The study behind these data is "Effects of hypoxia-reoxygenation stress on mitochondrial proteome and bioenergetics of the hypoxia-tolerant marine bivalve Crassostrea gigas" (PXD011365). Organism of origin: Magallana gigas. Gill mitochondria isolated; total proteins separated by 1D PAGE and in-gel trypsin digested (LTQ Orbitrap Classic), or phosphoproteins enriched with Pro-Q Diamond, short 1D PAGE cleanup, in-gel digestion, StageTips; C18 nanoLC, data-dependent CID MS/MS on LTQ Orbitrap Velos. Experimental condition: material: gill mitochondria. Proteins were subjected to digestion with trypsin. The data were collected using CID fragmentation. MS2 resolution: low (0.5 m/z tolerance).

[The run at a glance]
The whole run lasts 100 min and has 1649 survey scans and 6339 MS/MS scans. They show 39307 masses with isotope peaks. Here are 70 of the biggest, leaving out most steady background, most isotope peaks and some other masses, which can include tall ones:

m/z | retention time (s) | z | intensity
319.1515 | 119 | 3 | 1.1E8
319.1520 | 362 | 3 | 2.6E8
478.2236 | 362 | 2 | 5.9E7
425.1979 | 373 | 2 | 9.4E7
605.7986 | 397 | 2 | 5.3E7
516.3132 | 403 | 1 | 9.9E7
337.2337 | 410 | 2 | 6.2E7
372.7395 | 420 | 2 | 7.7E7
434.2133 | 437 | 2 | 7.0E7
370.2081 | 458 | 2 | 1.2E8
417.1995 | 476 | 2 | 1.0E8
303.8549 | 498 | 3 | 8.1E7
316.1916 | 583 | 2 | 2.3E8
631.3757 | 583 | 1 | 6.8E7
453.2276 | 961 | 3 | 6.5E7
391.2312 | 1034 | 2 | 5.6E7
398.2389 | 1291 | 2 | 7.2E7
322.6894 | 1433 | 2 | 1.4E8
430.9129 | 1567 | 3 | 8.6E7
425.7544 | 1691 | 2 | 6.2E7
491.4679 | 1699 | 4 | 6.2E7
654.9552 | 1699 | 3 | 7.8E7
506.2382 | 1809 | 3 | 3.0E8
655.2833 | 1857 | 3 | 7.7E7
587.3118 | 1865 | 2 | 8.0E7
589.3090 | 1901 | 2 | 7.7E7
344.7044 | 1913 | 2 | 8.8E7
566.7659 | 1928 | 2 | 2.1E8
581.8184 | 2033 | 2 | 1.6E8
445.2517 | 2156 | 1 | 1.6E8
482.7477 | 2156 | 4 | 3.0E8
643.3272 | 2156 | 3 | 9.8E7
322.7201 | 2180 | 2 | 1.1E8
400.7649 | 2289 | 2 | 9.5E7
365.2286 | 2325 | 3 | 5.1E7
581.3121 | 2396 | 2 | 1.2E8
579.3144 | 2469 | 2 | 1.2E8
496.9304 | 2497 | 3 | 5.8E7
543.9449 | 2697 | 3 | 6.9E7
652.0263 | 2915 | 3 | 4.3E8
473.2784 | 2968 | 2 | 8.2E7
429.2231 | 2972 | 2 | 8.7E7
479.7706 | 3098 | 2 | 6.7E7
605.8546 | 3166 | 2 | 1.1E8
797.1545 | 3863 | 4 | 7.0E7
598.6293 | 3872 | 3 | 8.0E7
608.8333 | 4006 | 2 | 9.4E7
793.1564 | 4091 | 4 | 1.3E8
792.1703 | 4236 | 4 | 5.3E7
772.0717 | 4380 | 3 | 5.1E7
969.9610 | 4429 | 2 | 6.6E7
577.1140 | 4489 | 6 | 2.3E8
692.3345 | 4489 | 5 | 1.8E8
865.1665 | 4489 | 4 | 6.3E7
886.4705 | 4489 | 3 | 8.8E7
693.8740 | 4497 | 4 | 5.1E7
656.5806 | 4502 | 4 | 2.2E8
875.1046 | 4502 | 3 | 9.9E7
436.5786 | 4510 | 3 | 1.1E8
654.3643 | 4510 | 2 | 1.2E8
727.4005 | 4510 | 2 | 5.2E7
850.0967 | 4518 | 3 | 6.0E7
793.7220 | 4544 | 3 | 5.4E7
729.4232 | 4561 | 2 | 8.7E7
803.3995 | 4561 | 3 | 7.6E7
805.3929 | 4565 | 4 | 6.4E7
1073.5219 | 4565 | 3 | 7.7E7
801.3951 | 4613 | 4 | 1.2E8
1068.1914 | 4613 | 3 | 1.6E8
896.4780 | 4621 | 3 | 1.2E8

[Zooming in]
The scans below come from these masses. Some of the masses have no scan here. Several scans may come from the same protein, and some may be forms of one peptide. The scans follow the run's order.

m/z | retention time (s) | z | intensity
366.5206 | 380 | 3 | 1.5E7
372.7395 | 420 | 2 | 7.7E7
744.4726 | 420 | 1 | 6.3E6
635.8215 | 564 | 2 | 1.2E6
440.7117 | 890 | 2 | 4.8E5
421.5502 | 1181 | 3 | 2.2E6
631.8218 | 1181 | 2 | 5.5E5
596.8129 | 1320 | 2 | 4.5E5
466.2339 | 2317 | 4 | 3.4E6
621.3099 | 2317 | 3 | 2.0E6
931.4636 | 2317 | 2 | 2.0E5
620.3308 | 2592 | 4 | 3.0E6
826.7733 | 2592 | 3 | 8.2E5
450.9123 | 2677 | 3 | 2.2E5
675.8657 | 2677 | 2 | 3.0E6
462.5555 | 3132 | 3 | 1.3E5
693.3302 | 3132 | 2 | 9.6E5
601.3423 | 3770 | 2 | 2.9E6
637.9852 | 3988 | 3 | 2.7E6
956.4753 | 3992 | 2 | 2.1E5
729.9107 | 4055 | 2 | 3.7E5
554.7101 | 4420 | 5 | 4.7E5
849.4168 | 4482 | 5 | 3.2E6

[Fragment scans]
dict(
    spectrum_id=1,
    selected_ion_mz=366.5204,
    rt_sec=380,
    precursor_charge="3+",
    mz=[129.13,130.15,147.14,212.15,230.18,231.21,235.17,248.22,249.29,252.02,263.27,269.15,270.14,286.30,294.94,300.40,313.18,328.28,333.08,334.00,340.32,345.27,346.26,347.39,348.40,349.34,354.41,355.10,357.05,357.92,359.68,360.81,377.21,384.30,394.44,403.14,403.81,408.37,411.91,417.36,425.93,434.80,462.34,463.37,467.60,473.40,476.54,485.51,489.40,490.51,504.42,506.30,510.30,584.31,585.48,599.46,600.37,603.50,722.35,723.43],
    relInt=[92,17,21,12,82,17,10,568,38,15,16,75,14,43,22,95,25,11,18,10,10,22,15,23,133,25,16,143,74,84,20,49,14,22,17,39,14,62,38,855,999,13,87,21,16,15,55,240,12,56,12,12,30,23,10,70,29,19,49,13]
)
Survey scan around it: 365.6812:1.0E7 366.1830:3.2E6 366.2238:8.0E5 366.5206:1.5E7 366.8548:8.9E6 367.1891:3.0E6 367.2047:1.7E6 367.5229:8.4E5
Labelled peaks:
129.13	y1-H2O
147.14	y1
230.18	b2
248.22	y2
294.94	b5^2+
313.18	y5^2+
425.93	b7^2+
485.51	y8^2+
510.30	y4
Plausible peptides:
  KTDKDFDTK (0.99)
Source protein: Protein disulfide-isomerase (A0A8W8IB15, Magallana gigas)

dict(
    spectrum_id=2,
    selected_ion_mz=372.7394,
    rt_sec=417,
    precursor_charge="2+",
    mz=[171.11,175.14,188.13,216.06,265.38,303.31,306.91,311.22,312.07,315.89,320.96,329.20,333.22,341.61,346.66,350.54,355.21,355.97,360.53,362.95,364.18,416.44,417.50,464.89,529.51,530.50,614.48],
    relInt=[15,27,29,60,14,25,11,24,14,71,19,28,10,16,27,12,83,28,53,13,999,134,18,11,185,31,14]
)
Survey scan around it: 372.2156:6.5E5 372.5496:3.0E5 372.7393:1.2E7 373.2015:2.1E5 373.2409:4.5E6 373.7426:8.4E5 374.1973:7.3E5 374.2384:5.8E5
Labelled peaks:
175.14	y1
188.13	a2
216.06	b2
303.31	y3
311.22	b3-H2O
329.20	b3
364.18	precursor-H2O^2+
416.44	y4
417.50	y4 isotope
529.51	y5
530.50	y5 isotope
Plausible peptides:
  KSLLAGR (0.85)
  another sequence or form (0.15)
Source protein: DnaJ-like protein subfamily B member 11 (CGI_10028542, K1QA79, Magallana gigas)

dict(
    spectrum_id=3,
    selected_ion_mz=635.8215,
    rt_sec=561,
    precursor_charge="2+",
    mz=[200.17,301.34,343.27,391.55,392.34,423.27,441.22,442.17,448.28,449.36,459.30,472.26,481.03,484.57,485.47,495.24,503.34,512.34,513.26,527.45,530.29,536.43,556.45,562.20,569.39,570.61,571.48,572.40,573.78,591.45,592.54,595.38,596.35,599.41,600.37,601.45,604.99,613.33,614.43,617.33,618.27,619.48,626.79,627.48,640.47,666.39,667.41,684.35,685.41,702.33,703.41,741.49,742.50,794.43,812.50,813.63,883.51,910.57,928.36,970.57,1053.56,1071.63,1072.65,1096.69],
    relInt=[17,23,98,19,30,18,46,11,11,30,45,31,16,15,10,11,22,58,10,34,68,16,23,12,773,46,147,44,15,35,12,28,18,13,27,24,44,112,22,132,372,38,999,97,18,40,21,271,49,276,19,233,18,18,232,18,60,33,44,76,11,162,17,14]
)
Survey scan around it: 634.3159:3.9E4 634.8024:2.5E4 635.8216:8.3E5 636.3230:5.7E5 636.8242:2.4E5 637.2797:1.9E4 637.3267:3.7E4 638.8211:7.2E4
Labelled peaks:
301.34	b3
343.27	y3
441.22	b5-H2O
459.30	b5
472.26	y4
512.34	b6-H2O
530.29	b6
569.39	y5
600.37	y12^2+
613.33	b7-H2O
626.79	precursor-H2O^2+
684.35	b8-H2O
702.33	b8
703.41	b8 isotope
741.49	y7
742.50	y7 isotope
812.50	y8
813.63	y8 isotope
883.51	y9
910.57	b10-H2O
928.36	b10
970.57	y10
1071.63	y11
1072.65	y11 isotope
Plausible peptides:
  AQTSAATAPEPAR (0.99)
Source protein: Succinate dehydrogenase [ubiquinone] iron-sulfur subunit, mitochondrial (A0A8W8KI85, Magallana gigas)

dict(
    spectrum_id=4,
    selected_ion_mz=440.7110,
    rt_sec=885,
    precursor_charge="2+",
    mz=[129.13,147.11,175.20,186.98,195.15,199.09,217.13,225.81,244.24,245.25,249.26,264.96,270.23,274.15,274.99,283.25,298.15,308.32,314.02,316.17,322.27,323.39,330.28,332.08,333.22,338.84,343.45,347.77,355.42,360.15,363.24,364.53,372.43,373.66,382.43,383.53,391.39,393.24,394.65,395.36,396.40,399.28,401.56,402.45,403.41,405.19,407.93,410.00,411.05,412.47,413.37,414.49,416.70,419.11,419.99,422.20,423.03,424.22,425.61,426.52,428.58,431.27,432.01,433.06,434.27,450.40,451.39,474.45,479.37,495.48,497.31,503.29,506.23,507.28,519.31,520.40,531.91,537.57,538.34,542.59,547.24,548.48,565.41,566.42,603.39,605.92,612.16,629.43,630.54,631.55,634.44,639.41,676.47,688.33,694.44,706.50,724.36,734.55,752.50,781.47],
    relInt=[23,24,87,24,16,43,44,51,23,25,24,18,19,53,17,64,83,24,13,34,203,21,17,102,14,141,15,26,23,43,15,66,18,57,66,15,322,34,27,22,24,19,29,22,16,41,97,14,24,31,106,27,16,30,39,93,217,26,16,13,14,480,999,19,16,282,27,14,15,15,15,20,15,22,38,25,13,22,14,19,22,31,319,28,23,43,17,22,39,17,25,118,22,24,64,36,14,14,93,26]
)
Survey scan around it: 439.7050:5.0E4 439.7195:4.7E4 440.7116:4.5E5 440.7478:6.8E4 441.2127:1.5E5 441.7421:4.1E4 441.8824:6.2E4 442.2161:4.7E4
Labelled peaks:
175.20	y1
298.15	b3-H2O
316.17	b3
322.27	y2
338.84	y5-H2O^2+
391.39	y6^2+
431.27	b4
432.01	precursor-H2O^2+
450.40	y3
451.39	y3 isotope
565.41	y4
566.42	y4 isotope
676.47	y5-H2O
688.33	b6-H2O
694.44	y5
706.50	b6
781.47	y6
Plausible peptides:
  [Acetyl]-GSEDKFR (0.99)
Source protein: Uncharacterized protein (CGI_10004918, K1QRY9, Magallana gigas)

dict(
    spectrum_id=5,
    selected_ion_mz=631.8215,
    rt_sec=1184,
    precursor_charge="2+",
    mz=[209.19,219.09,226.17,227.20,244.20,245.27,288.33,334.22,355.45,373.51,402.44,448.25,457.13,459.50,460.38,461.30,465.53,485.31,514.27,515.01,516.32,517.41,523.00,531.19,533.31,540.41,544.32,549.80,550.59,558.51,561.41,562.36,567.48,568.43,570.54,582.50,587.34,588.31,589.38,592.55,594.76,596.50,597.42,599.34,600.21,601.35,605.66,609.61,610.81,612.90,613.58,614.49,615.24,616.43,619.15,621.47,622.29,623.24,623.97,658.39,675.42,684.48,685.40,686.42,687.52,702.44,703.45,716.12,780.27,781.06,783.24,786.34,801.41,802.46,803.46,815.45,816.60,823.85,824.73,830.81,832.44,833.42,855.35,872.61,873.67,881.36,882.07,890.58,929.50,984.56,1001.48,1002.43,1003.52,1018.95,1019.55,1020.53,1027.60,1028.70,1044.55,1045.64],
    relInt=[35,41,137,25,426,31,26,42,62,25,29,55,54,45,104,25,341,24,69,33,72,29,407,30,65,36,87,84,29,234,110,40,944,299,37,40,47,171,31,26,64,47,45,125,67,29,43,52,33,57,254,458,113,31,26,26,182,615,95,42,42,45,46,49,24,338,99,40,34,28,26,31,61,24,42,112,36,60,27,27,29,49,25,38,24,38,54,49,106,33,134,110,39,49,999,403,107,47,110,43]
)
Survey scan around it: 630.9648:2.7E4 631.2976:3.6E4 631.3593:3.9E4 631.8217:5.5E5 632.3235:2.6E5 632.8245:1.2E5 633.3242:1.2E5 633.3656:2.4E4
Labelled peaks:
219.09	b2
226.17	y2-H2O
244.20	y2
334.22	b3
448.25	b4
460.38	y4
461.30	y4 isotope
465.53	y8^2+
523.00	y9^2+
544.32	b5-NH3
558.51	y10^2+
561.41	b5
562.36	b5 isotope
588.31	y5
589.38	y5 isotope
623.24	precursor-H2O^2+
658.39	b6-NH3
675.42	b6
684.48	y6-H2O
685.40	y6-NH3
702.44	y6
703.45	y6 isotope
803.46	b7
815.45	y7
816.60	y7 isotope
929.50	y8
1001.48	b9-H2O
1019.55	b9
1020.53	b9 isotope
1027.60	y9-NH3
1028.70	y9-NH3 isotope
1044.55	y9
1045.64	y9 isotope
Plausible peptides:
  FADNINKSEPK (0.99)
Source protein: Retinol dehydrogenase 13 (A0A8W8I872, Magallana gigas)

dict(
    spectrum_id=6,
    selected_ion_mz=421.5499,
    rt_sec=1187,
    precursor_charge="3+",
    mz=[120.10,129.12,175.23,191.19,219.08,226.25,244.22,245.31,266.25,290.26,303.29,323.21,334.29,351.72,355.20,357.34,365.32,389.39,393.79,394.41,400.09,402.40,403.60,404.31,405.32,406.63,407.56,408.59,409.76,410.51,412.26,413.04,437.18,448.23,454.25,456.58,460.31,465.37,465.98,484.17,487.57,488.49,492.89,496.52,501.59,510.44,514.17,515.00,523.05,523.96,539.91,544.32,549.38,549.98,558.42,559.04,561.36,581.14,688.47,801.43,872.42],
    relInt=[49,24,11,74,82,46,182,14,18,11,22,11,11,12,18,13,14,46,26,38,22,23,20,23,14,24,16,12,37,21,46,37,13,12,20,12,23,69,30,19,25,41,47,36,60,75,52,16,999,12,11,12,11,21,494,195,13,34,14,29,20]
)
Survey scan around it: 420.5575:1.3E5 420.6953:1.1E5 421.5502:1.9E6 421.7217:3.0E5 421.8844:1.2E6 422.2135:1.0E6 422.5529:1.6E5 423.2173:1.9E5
The same neutral mass as scan 5, at another charge and at about the same time. Recurring here: that scan's b2, y2, y4, y8^2+, y9^2+ and y10^2+.
Labelled peaks:
129.12	y1-H2O
219.08	b2
226.25	y2-H2O
244.22	y2
402.40	b7^2+
460.31	y4
465.37	y8^2+
510.44	b9^2+
523.05	y9^2+
558.42	y10^2+
559.04	b10^2+
872.42	b8-H2O
Plausible peptides:
  FADNINKSEPK (0.99)
Source protein: Retinol dehydrogenase 13 (A0A8W8I872, Magallana gigas)

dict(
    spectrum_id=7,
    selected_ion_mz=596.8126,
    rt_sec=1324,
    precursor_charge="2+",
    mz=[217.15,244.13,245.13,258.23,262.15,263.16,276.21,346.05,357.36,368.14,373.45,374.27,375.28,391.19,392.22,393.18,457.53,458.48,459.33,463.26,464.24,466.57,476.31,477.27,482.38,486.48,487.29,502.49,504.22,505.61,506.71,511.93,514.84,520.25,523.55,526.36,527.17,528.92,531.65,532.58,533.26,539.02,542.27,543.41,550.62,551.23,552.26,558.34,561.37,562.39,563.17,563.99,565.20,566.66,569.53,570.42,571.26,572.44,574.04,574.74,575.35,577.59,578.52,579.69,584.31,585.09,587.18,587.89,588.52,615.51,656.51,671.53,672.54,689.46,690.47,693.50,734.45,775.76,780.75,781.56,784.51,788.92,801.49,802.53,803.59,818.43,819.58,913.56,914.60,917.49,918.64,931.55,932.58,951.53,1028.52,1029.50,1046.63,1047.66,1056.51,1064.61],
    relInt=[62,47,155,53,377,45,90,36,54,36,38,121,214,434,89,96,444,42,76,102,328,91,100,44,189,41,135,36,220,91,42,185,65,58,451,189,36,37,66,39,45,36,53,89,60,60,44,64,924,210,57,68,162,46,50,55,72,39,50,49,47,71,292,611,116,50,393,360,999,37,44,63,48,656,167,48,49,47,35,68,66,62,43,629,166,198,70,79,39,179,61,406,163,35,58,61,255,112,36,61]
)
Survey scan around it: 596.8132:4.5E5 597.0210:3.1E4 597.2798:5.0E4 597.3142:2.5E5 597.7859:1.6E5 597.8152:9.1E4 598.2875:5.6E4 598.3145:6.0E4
Labelled peaks:
244.13	b2-H2O
245.13	b2-NH3
258.23	y2-H2O
262.15	b2
276.21	y2
374.27	b3-NH3
375.28	y3
391.19	b3
392.22	b3 isotope
466.57	y8^2+
476.31	a4
487.29	b4-NH3 or y4-NH3
504.22	y4 or b4
523.55	y9^2+
543.41	y5-H2O
561.37	y5
562.39	y5 isotope
587.89	precursor-H2O^2+
689.46	y6
690.47	y6 isotope
784.51	y7-H2O
801.49	b7-NH3
802.53	y7
803.59	y7 isotope
818.43	b7
819.58	b7 isotope
913.56	y8-H2O
917.49	b8
918.64	b8 isotope
931.55	y8
932.58	y8 isotope
1029.50	b9-NH3
1046.63	b9
1047.66	b9 isotope
Plausible peptides:
  FNEIKGEVEK (0.99)
Source protein: Elongation factor 1-alpha (EF1-alpha, Q75W48, Magallana gigas)

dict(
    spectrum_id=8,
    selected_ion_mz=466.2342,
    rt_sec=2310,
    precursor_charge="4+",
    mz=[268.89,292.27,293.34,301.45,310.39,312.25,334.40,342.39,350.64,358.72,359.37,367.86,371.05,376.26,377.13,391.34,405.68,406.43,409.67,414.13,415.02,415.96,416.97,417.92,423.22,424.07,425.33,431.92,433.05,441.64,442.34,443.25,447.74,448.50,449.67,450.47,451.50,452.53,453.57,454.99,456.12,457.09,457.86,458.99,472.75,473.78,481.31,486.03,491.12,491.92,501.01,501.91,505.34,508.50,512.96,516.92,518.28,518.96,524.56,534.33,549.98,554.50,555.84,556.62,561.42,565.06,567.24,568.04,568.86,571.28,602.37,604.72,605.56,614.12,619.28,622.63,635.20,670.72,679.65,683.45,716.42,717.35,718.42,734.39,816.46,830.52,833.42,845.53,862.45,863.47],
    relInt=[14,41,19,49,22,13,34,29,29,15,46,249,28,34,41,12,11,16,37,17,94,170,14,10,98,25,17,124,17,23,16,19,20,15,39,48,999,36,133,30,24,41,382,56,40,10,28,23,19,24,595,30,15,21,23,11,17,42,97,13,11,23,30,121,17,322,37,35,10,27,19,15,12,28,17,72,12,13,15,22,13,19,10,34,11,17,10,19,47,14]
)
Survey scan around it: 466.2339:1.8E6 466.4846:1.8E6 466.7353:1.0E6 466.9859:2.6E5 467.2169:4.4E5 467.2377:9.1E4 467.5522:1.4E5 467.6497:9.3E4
Labelled peaks:
292.27	b2
367.86	b6^2+
415.96	y6^2+
431.92	b7^2+
451.50	y7^2+
453.57	y11^3+
481.31	b8^2+
501.01	y8^2+
524.56	y13^3+
565.06	y9^2+
683.45	y5
734.39	b6
862.45	b7
863.47	b7 isotope
Plausible peptides:
  YKVNNDQVAFEELHR (0.99)
Source protein: Cytochrome b-c1 complex subunit 2, mitochondrial (A0A8W8MH45, Magallana gigas)

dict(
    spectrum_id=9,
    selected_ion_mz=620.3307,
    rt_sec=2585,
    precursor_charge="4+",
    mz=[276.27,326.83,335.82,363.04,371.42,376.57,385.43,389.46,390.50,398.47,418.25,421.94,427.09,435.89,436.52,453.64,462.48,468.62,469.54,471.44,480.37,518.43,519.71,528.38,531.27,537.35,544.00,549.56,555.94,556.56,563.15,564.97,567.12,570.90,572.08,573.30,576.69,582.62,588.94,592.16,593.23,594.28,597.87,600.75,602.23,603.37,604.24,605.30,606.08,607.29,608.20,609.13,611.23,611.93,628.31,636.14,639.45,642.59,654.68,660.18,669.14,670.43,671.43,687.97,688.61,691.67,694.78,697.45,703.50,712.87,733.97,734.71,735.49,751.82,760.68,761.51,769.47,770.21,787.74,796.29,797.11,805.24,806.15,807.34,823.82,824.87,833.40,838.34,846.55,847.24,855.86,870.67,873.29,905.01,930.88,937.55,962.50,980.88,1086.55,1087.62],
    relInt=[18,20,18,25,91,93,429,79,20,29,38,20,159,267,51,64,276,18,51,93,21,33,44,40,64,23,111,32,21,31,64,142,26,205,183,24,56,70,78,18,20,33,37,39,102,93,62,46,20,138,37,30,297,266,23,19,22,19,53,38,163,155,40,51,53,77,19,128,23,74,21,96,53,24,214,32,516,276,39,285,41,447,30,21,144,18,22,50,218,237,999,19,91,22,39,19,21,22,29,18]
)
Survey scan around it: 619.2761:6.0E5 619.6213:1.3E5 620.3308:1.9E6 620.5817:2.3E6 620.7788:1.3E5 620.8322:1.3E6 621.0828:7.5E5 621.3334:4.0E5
Labelled peaks:
385.43	b7^2+
435.89	b8^2+
471.44	b9^2+
518.43	y4
570.90	y16^3+
669.14	y12^2+
670.43	b6
671.43	b6 isotope
760.68	y14-H2O^2+
769.47	b7 or y14^2+
805.24	y15^2+
823.82	b16^2+
833.40	y7
846.55	y16-H2O^2+
855.86	y16^2+
873.29	b17^2+
905.01	y17^2+
1086.55	y10
1087.62	y10 isotope
Plausible peptides:
  RLQGTNVTANSLHPGVVDTELTR (0.99)
Source protein: Retinol dehydrogenase 13 (A0A8W8I872, Magallana gigas)

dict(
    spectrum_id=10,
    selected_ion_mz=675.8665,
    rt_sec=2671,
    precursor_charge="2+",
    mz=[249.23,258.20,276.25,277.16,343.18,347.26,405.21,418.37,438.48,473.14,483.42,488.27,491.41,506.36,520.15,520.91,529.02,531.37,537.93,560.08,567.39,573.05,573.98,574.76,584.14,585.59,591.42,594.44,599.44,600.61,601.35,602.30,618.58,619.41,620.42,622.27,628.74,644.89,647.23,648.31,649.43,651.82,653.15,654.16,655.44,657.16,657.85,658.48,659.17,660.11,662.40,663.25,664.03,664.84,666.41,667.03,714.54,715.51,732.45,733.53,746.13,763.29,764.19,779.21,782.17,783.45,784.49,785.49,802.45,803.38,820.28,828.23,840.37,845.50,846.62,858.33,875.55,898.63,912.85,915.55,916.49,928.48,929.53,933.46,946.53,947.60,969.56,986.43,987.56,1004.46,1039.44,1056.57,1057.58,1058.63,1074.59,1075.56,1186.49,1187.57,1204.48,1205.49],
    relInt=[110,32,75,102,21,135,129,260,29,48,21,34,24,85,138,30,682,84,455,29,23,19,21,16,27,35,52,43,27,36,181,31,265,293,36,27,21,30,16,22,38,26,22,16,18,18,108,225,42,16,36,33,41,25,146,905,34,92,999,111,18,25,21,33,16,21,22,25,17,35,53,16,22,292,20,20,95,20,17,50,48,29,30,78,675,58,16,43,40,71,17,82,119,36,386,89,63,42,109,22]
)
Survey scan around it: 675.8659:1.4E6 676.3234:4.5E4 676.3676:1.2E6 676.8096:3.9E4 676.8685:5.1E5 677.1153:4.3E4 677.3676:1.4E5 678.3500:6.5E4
Labelled peaks:
249.23	a2
258.20	y2-H2O
276.25	y2
277.16	b2
347.26	y3
405.21	b3
418.37	y4
488.27	b4-H2O
506.36	b4
529.02	y10-H2O^2+
531.37	y5
537.93	y10^2+
591.42	a5
601.35	b5-H2O or y6-NH3
619.41	b5
620.42	b5 isotope
667.03	precursor-H2O^2+
715.51	b6-H2O or y7-NH3
732.45	y7
733.53	y7 isotope
802.45	b7-H2O
803.38	b7-NH3
845.50	y8
846.62	y8 isotope
915.55	b8-H2O
928.48	y9-H2O
929.53	y9-NH3
933.46	b8
946.53	y9
947.60	y9 isotope
1056.57	y10-H2O
1057.58	b10-H2O or y10-NH3
1074.59	y10
Plausible peptides:
  YLQTLNSIAAEK (0.99)
Source protein: Mechanosensory protein 2 (CGI_10014243, K1Q525, Magallana gigas)

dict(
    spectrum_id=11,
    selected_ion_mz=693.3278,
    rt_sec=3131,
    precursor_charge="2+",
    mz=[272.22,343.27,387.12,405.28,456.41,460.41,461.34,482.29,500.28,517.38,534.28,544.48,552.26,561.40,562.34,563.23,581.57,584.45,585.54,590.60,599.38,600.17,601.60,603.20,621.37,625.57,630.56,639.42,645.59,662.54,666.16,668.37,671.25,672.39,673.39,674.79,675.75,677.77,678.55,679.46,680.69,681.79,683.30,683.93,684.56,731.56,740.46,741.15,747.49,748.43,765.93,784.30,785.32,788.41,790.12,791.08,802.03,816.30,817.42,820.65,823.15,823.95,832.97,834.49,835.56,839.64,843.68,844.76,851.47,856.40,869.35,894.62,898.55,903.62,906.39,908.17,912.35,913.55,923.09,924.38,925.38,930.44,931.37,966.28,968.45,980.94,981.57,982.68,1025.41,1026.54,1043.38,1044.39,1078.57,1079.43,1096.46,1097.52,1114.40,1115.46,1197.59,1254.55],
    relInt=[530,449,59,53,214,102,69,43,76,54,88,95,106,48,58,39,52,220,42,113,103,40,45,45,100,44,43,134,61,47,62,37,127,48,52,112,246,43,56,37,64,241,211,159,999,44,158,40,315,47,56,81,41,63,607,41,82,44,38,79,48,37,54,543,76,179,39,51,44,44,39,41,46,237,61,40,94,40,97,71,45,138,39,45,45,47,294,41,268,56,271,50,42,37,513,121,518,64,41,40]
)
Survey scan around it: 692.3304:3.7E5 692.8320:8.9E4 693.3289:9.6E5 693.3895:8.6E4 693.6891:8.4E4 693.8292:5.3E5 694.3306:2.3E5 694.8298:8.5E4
Labelled peaks:
272.22	y2
343.27	y3
387.12	b4-H2O
405.28	b4
456.41	y4
534.28	b5-H2O
552.26	b5
584.45	y5
585.54	y5 isotope
599.38	y10^2+
621.37	b6-H2O
639.42	b6
684.56	precursor-H2O^2+
747.49	y6
748.43	y6 isotope
784.30	b7-H2O
785.32	b7-H2O isotope
834.49	y7
835.56	y7 isotope
912.35	b8-H2O
930.44	b8
931.37	b8 isotope
981.57	y8
982.68	y8 isotope
1025.41	b9-H2O
1043.38	b9
1044.39	b9 isotope
1078.57	y9-H2O
1096.46	y9
1114.40	b10
1115.46	b10 isotope
1197.59	y10
Plausible peptides:
  MGTDFSYQLAPR (0.99)
Source protein: Phospholipase B-like (A0A8W8NR74, Magallana gigas)

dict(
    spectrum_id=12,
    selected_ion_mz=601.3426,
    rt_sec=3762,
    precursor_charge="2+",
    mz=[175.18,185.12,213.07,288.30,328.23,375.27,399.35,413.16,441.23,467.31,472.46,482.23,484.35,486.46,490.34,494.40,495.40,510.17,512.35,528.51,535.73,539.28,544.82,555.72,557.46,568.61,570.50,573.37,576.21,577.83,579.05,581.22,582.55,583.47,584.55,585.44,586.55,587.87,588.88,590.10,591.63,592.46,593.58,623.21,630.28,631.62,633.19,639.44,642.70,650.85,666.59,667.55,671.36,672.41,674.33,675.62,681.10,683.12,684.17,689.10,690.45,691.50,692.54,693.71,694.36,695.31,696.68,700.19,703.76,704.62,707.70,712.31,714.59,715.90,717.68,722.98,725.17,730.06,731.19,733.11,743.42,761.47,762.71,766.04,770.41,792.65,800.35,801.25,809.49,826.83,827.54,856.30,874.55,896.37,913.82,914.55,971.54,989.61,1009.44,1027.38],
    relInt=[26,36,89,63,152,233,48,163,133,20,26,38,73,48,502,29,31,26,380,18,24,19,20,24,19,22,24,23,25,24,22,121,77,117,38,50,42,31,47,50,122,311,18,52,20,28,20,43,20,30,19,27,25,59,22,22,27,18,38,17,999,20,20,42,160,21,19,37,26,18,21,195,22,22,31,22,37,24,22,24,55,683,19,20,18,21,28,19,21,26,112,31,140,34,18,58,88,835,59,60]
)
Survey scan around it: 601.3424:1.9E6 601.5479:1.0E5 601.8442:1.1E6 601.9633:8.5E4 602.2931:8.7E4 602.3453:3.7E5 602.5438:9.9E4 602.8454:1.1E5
Labelled peaks:
175.18	y1
185.12	a2
213.07	b2
288.30	y2
328.23	b3
375.27	y3
441.23	b4
484.35	a5
490.34	y4
494.40	b5-H2O
512.35	b5
585.44	y5-H2O
592.46	precursor-H2O^2+
672.41	y6-H2O
690.45	y6
691.50	y6 isotope
694.36	b7-H2O
695.31	b7-H2O isotope
743.42	y7-H2O
761.47	y7
809.49	b8-H2O
827.54	b8
874.55	y8
914.55	b9
971.54	y9-H2O
989.61	y9
Plausible peptides:
  IVDLASLDSIR (0.99)
Source protein: Retinol dehydrogenase 13 (A0A8W8I872, Magallana gigas)

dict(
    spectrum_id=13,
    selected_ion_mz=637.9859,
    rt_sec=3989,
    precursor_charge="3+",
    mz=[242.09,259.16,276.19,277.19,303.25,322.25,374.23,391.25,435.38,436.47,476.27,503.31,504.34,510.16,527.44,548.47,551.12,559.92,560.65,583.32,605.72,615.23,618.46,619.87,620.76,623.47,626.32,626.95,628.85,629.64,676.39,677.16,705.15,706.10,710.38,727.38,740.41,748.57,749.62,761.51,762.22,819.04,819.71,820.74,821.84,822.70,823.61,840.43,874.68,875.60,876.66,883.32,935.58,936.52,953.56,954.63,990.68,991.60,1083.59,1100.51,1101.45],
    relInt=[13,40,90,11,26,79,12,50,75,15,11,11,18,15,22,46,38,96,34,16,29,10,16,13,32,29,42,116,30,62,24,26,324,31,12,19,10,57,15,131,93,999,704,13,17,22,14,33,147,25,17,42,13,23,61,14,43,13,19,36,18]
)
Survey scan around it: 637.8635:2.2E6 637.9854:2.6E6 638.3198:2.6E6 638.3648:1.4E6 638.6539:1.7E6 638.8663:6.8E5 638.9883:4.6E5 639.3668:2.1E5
Labelled peaks:
259.16	b2-NH3
276.19	b2
303.25	y2
391.25	b3
676.39	y12^2+
705.15	y13^2+ or y6
761.51	y14^2+
819.04	y15^2+
883.32	y16^2+
Plausible peptides:
  FQDLGAAYEVLSDAEKR (0.99)
Source protein: DnaJ-like protein subfamily B member 11 (CGI_10028542, K1QA79, Magallana gigas)

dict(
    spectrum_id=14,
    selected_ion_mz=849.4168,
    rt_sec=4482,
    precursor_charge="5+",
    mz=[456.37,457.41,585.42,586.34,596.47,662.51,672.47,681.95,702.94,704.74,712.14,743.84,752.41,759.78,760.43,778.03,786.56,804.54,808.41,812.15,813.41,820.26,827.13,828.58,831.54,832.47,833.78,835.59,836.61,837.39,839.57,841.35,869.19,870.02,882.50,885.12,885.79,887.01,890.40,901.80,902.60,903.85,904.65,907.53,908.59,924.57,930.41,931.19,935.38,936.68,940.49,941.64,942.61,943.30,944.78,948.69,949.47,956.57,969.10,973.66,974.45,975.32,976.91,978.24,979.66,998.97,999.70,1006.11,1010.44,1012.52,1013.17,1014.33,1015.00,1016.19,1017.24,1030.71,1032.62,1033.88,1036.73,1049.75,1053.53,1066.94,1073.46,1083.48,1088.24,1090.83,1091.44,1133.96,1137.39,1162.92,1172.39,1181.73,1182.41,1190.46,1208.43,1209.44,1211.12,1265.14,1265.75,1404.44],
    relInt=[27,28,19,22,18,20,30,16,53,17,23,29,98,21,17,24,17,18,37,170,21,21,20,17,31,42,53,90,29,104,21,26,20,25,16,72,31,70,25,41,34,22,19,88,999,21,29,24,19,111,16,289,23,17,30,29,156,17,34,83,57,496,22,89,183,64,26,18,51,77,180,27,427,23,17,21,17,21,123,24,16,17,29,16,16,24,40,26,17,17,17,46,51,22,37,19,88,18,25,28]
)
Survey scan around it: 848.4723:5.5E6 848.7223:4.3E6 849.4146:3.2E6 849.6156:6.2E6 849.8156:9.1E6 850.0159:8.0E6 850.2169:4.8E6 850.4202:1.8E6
Labelled peaks:
662.51	y6
835.59	y14^2+
908.59	y23^3+
941.64	y16^2+ or y24^3+
975.32	y25^3+
1190.46	b11-H2O
1208.43	b11
1209.44	b11 isotope
Plausible peptides:
  TSFDYSGSEYAITVPERDEVDIVDM[Oxidation]EDIFKIPHLPAK (0.90)
Source protein: a variant or close relative of Cytochrome b-c1 complex subunit 2, mitochondrial (A0A8W8MH45, Magallana gigas)

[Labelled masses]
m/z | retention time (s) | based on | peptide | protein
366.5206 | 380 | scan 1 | KTDKDFDTK | Protein disulfide-isomerase (A0A8W8IB15)
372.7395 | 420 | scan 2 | KSLLAGR | DnaJ-like protein subfamily B member 11 (K1QA79)
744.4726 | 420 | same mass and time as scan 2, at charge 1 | KSLLAGR | DnaJ-like protein subfamily B member 11 (K1QA79)
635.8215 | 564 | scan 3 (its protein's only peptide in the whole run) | AQTSAATAPEPAR | Succinate dehydrogenase [ubiquinone] iron-sulfur subunit, mitochondrial (A0A8W8KI85) (rests on one peptide)
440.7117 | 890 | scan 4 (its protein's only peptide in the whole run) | [Acetyl]-GSEDKFR | Uncharacterized protein (K1QRY9) (rests on one peptide)
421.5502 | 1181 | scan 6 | FADNINKSEPK | Retinol dehydrogenase 13 (A0A8W8I872)
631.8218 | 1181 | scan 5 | FADNINKSEPK | Retinol dehydrogenase 13 (A0A8W8I872)
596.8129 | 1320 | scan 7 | FNEIKGEVEK | EF1-alpha
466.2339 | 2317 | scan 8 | YKVNNDQVAFEELHR | Cytochrome b-c1 complex subunit 2, mitochondrial (A0A8W8MH45)
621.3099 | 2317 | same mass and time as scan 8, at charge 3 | YKVNNDQVAFEELHR | Cytochrome b-c1 complex subunit 2, mitochondrial (A0A8W8MH45)
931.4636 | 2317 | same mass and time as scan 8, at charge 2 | YKVNNDQVAFEELHR | Cytochrome b-c1 complex subunit 2, mitochondrial (A0A8W8MH45)
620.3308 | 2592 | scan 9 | RLQGTNVTANSLHPGVVDTELTR | Retinol dehydrogenase 13 (A0A8W8I872)
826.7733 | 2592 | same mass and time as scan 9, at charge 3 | RLQGTNVTANSLHPGVVDTELTR | Retinol dehydrogenase 13 (A0A8W8I872)
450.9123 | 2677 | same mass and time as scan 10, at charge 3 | YLQTLNSIAAEK | Mechanosensory protein 2 (K1Q525)
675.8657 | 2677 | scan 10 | YLQTLNSIAAEK | Mechanosensory protein 2 (K1Q525)
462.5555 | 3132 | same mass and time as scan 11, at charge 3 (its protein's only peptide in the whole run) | MGTDFSYQLAPR | Phospholipase B-like (A0A8W8NR74) (rests on one peptide)
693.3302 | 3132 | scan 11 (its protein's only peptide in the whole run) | MGTDFSYQLAPR | Phospholipase B-like (A0A8W8NR74) (rests on one peptide)
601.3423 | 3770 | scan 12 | IVDLASLDSIR | Retinol dehydrogenase 13 (A0A8W8I872)
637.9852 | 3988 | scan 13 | FQDLGAAYEVLSDAEKR | DnaJ-like protein subfamily B member 11 (K1QA79)
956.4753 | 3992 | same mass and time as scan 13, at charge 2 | FQDLGAAYEVLSDAEKR | DnaJ-like protein subfamily B member 11 (K1QA79)
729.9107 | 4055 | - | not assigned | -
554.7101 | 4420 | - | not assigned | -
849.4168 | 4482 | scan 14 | TSFDYSGSEYAITVPERDEVDIVDM[Oxidation]EDIFKIPHLPAK | a variant or close relative of Cytochrome b-c1 complex subunit 2, mitochondrial (A0A8W8MH45)

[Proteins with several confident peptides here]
- Scans 2 and 13: 2 peptides of DnaJ-like protein subfamily B member 11 (CGI_10028542, K1QA79, Magallana gigas). These scans cover residues 1127-1133 and 1176-1192 of its 1467 residues.
- Scans 5, 6, 9 and 12: 3 peptides of Retinol dehydrogenase 13 (A0A8W8I872, Magallana gigas). These scans cover residues 107-117, 119-129 and 229-251 of its 333 residues.
- Scans 8 and 14: 2 peptides of Cytochrome b-c1 complex subunit 2, mitochondrial (A0A8W8MH45, Magallana gigas) or of its close relatives.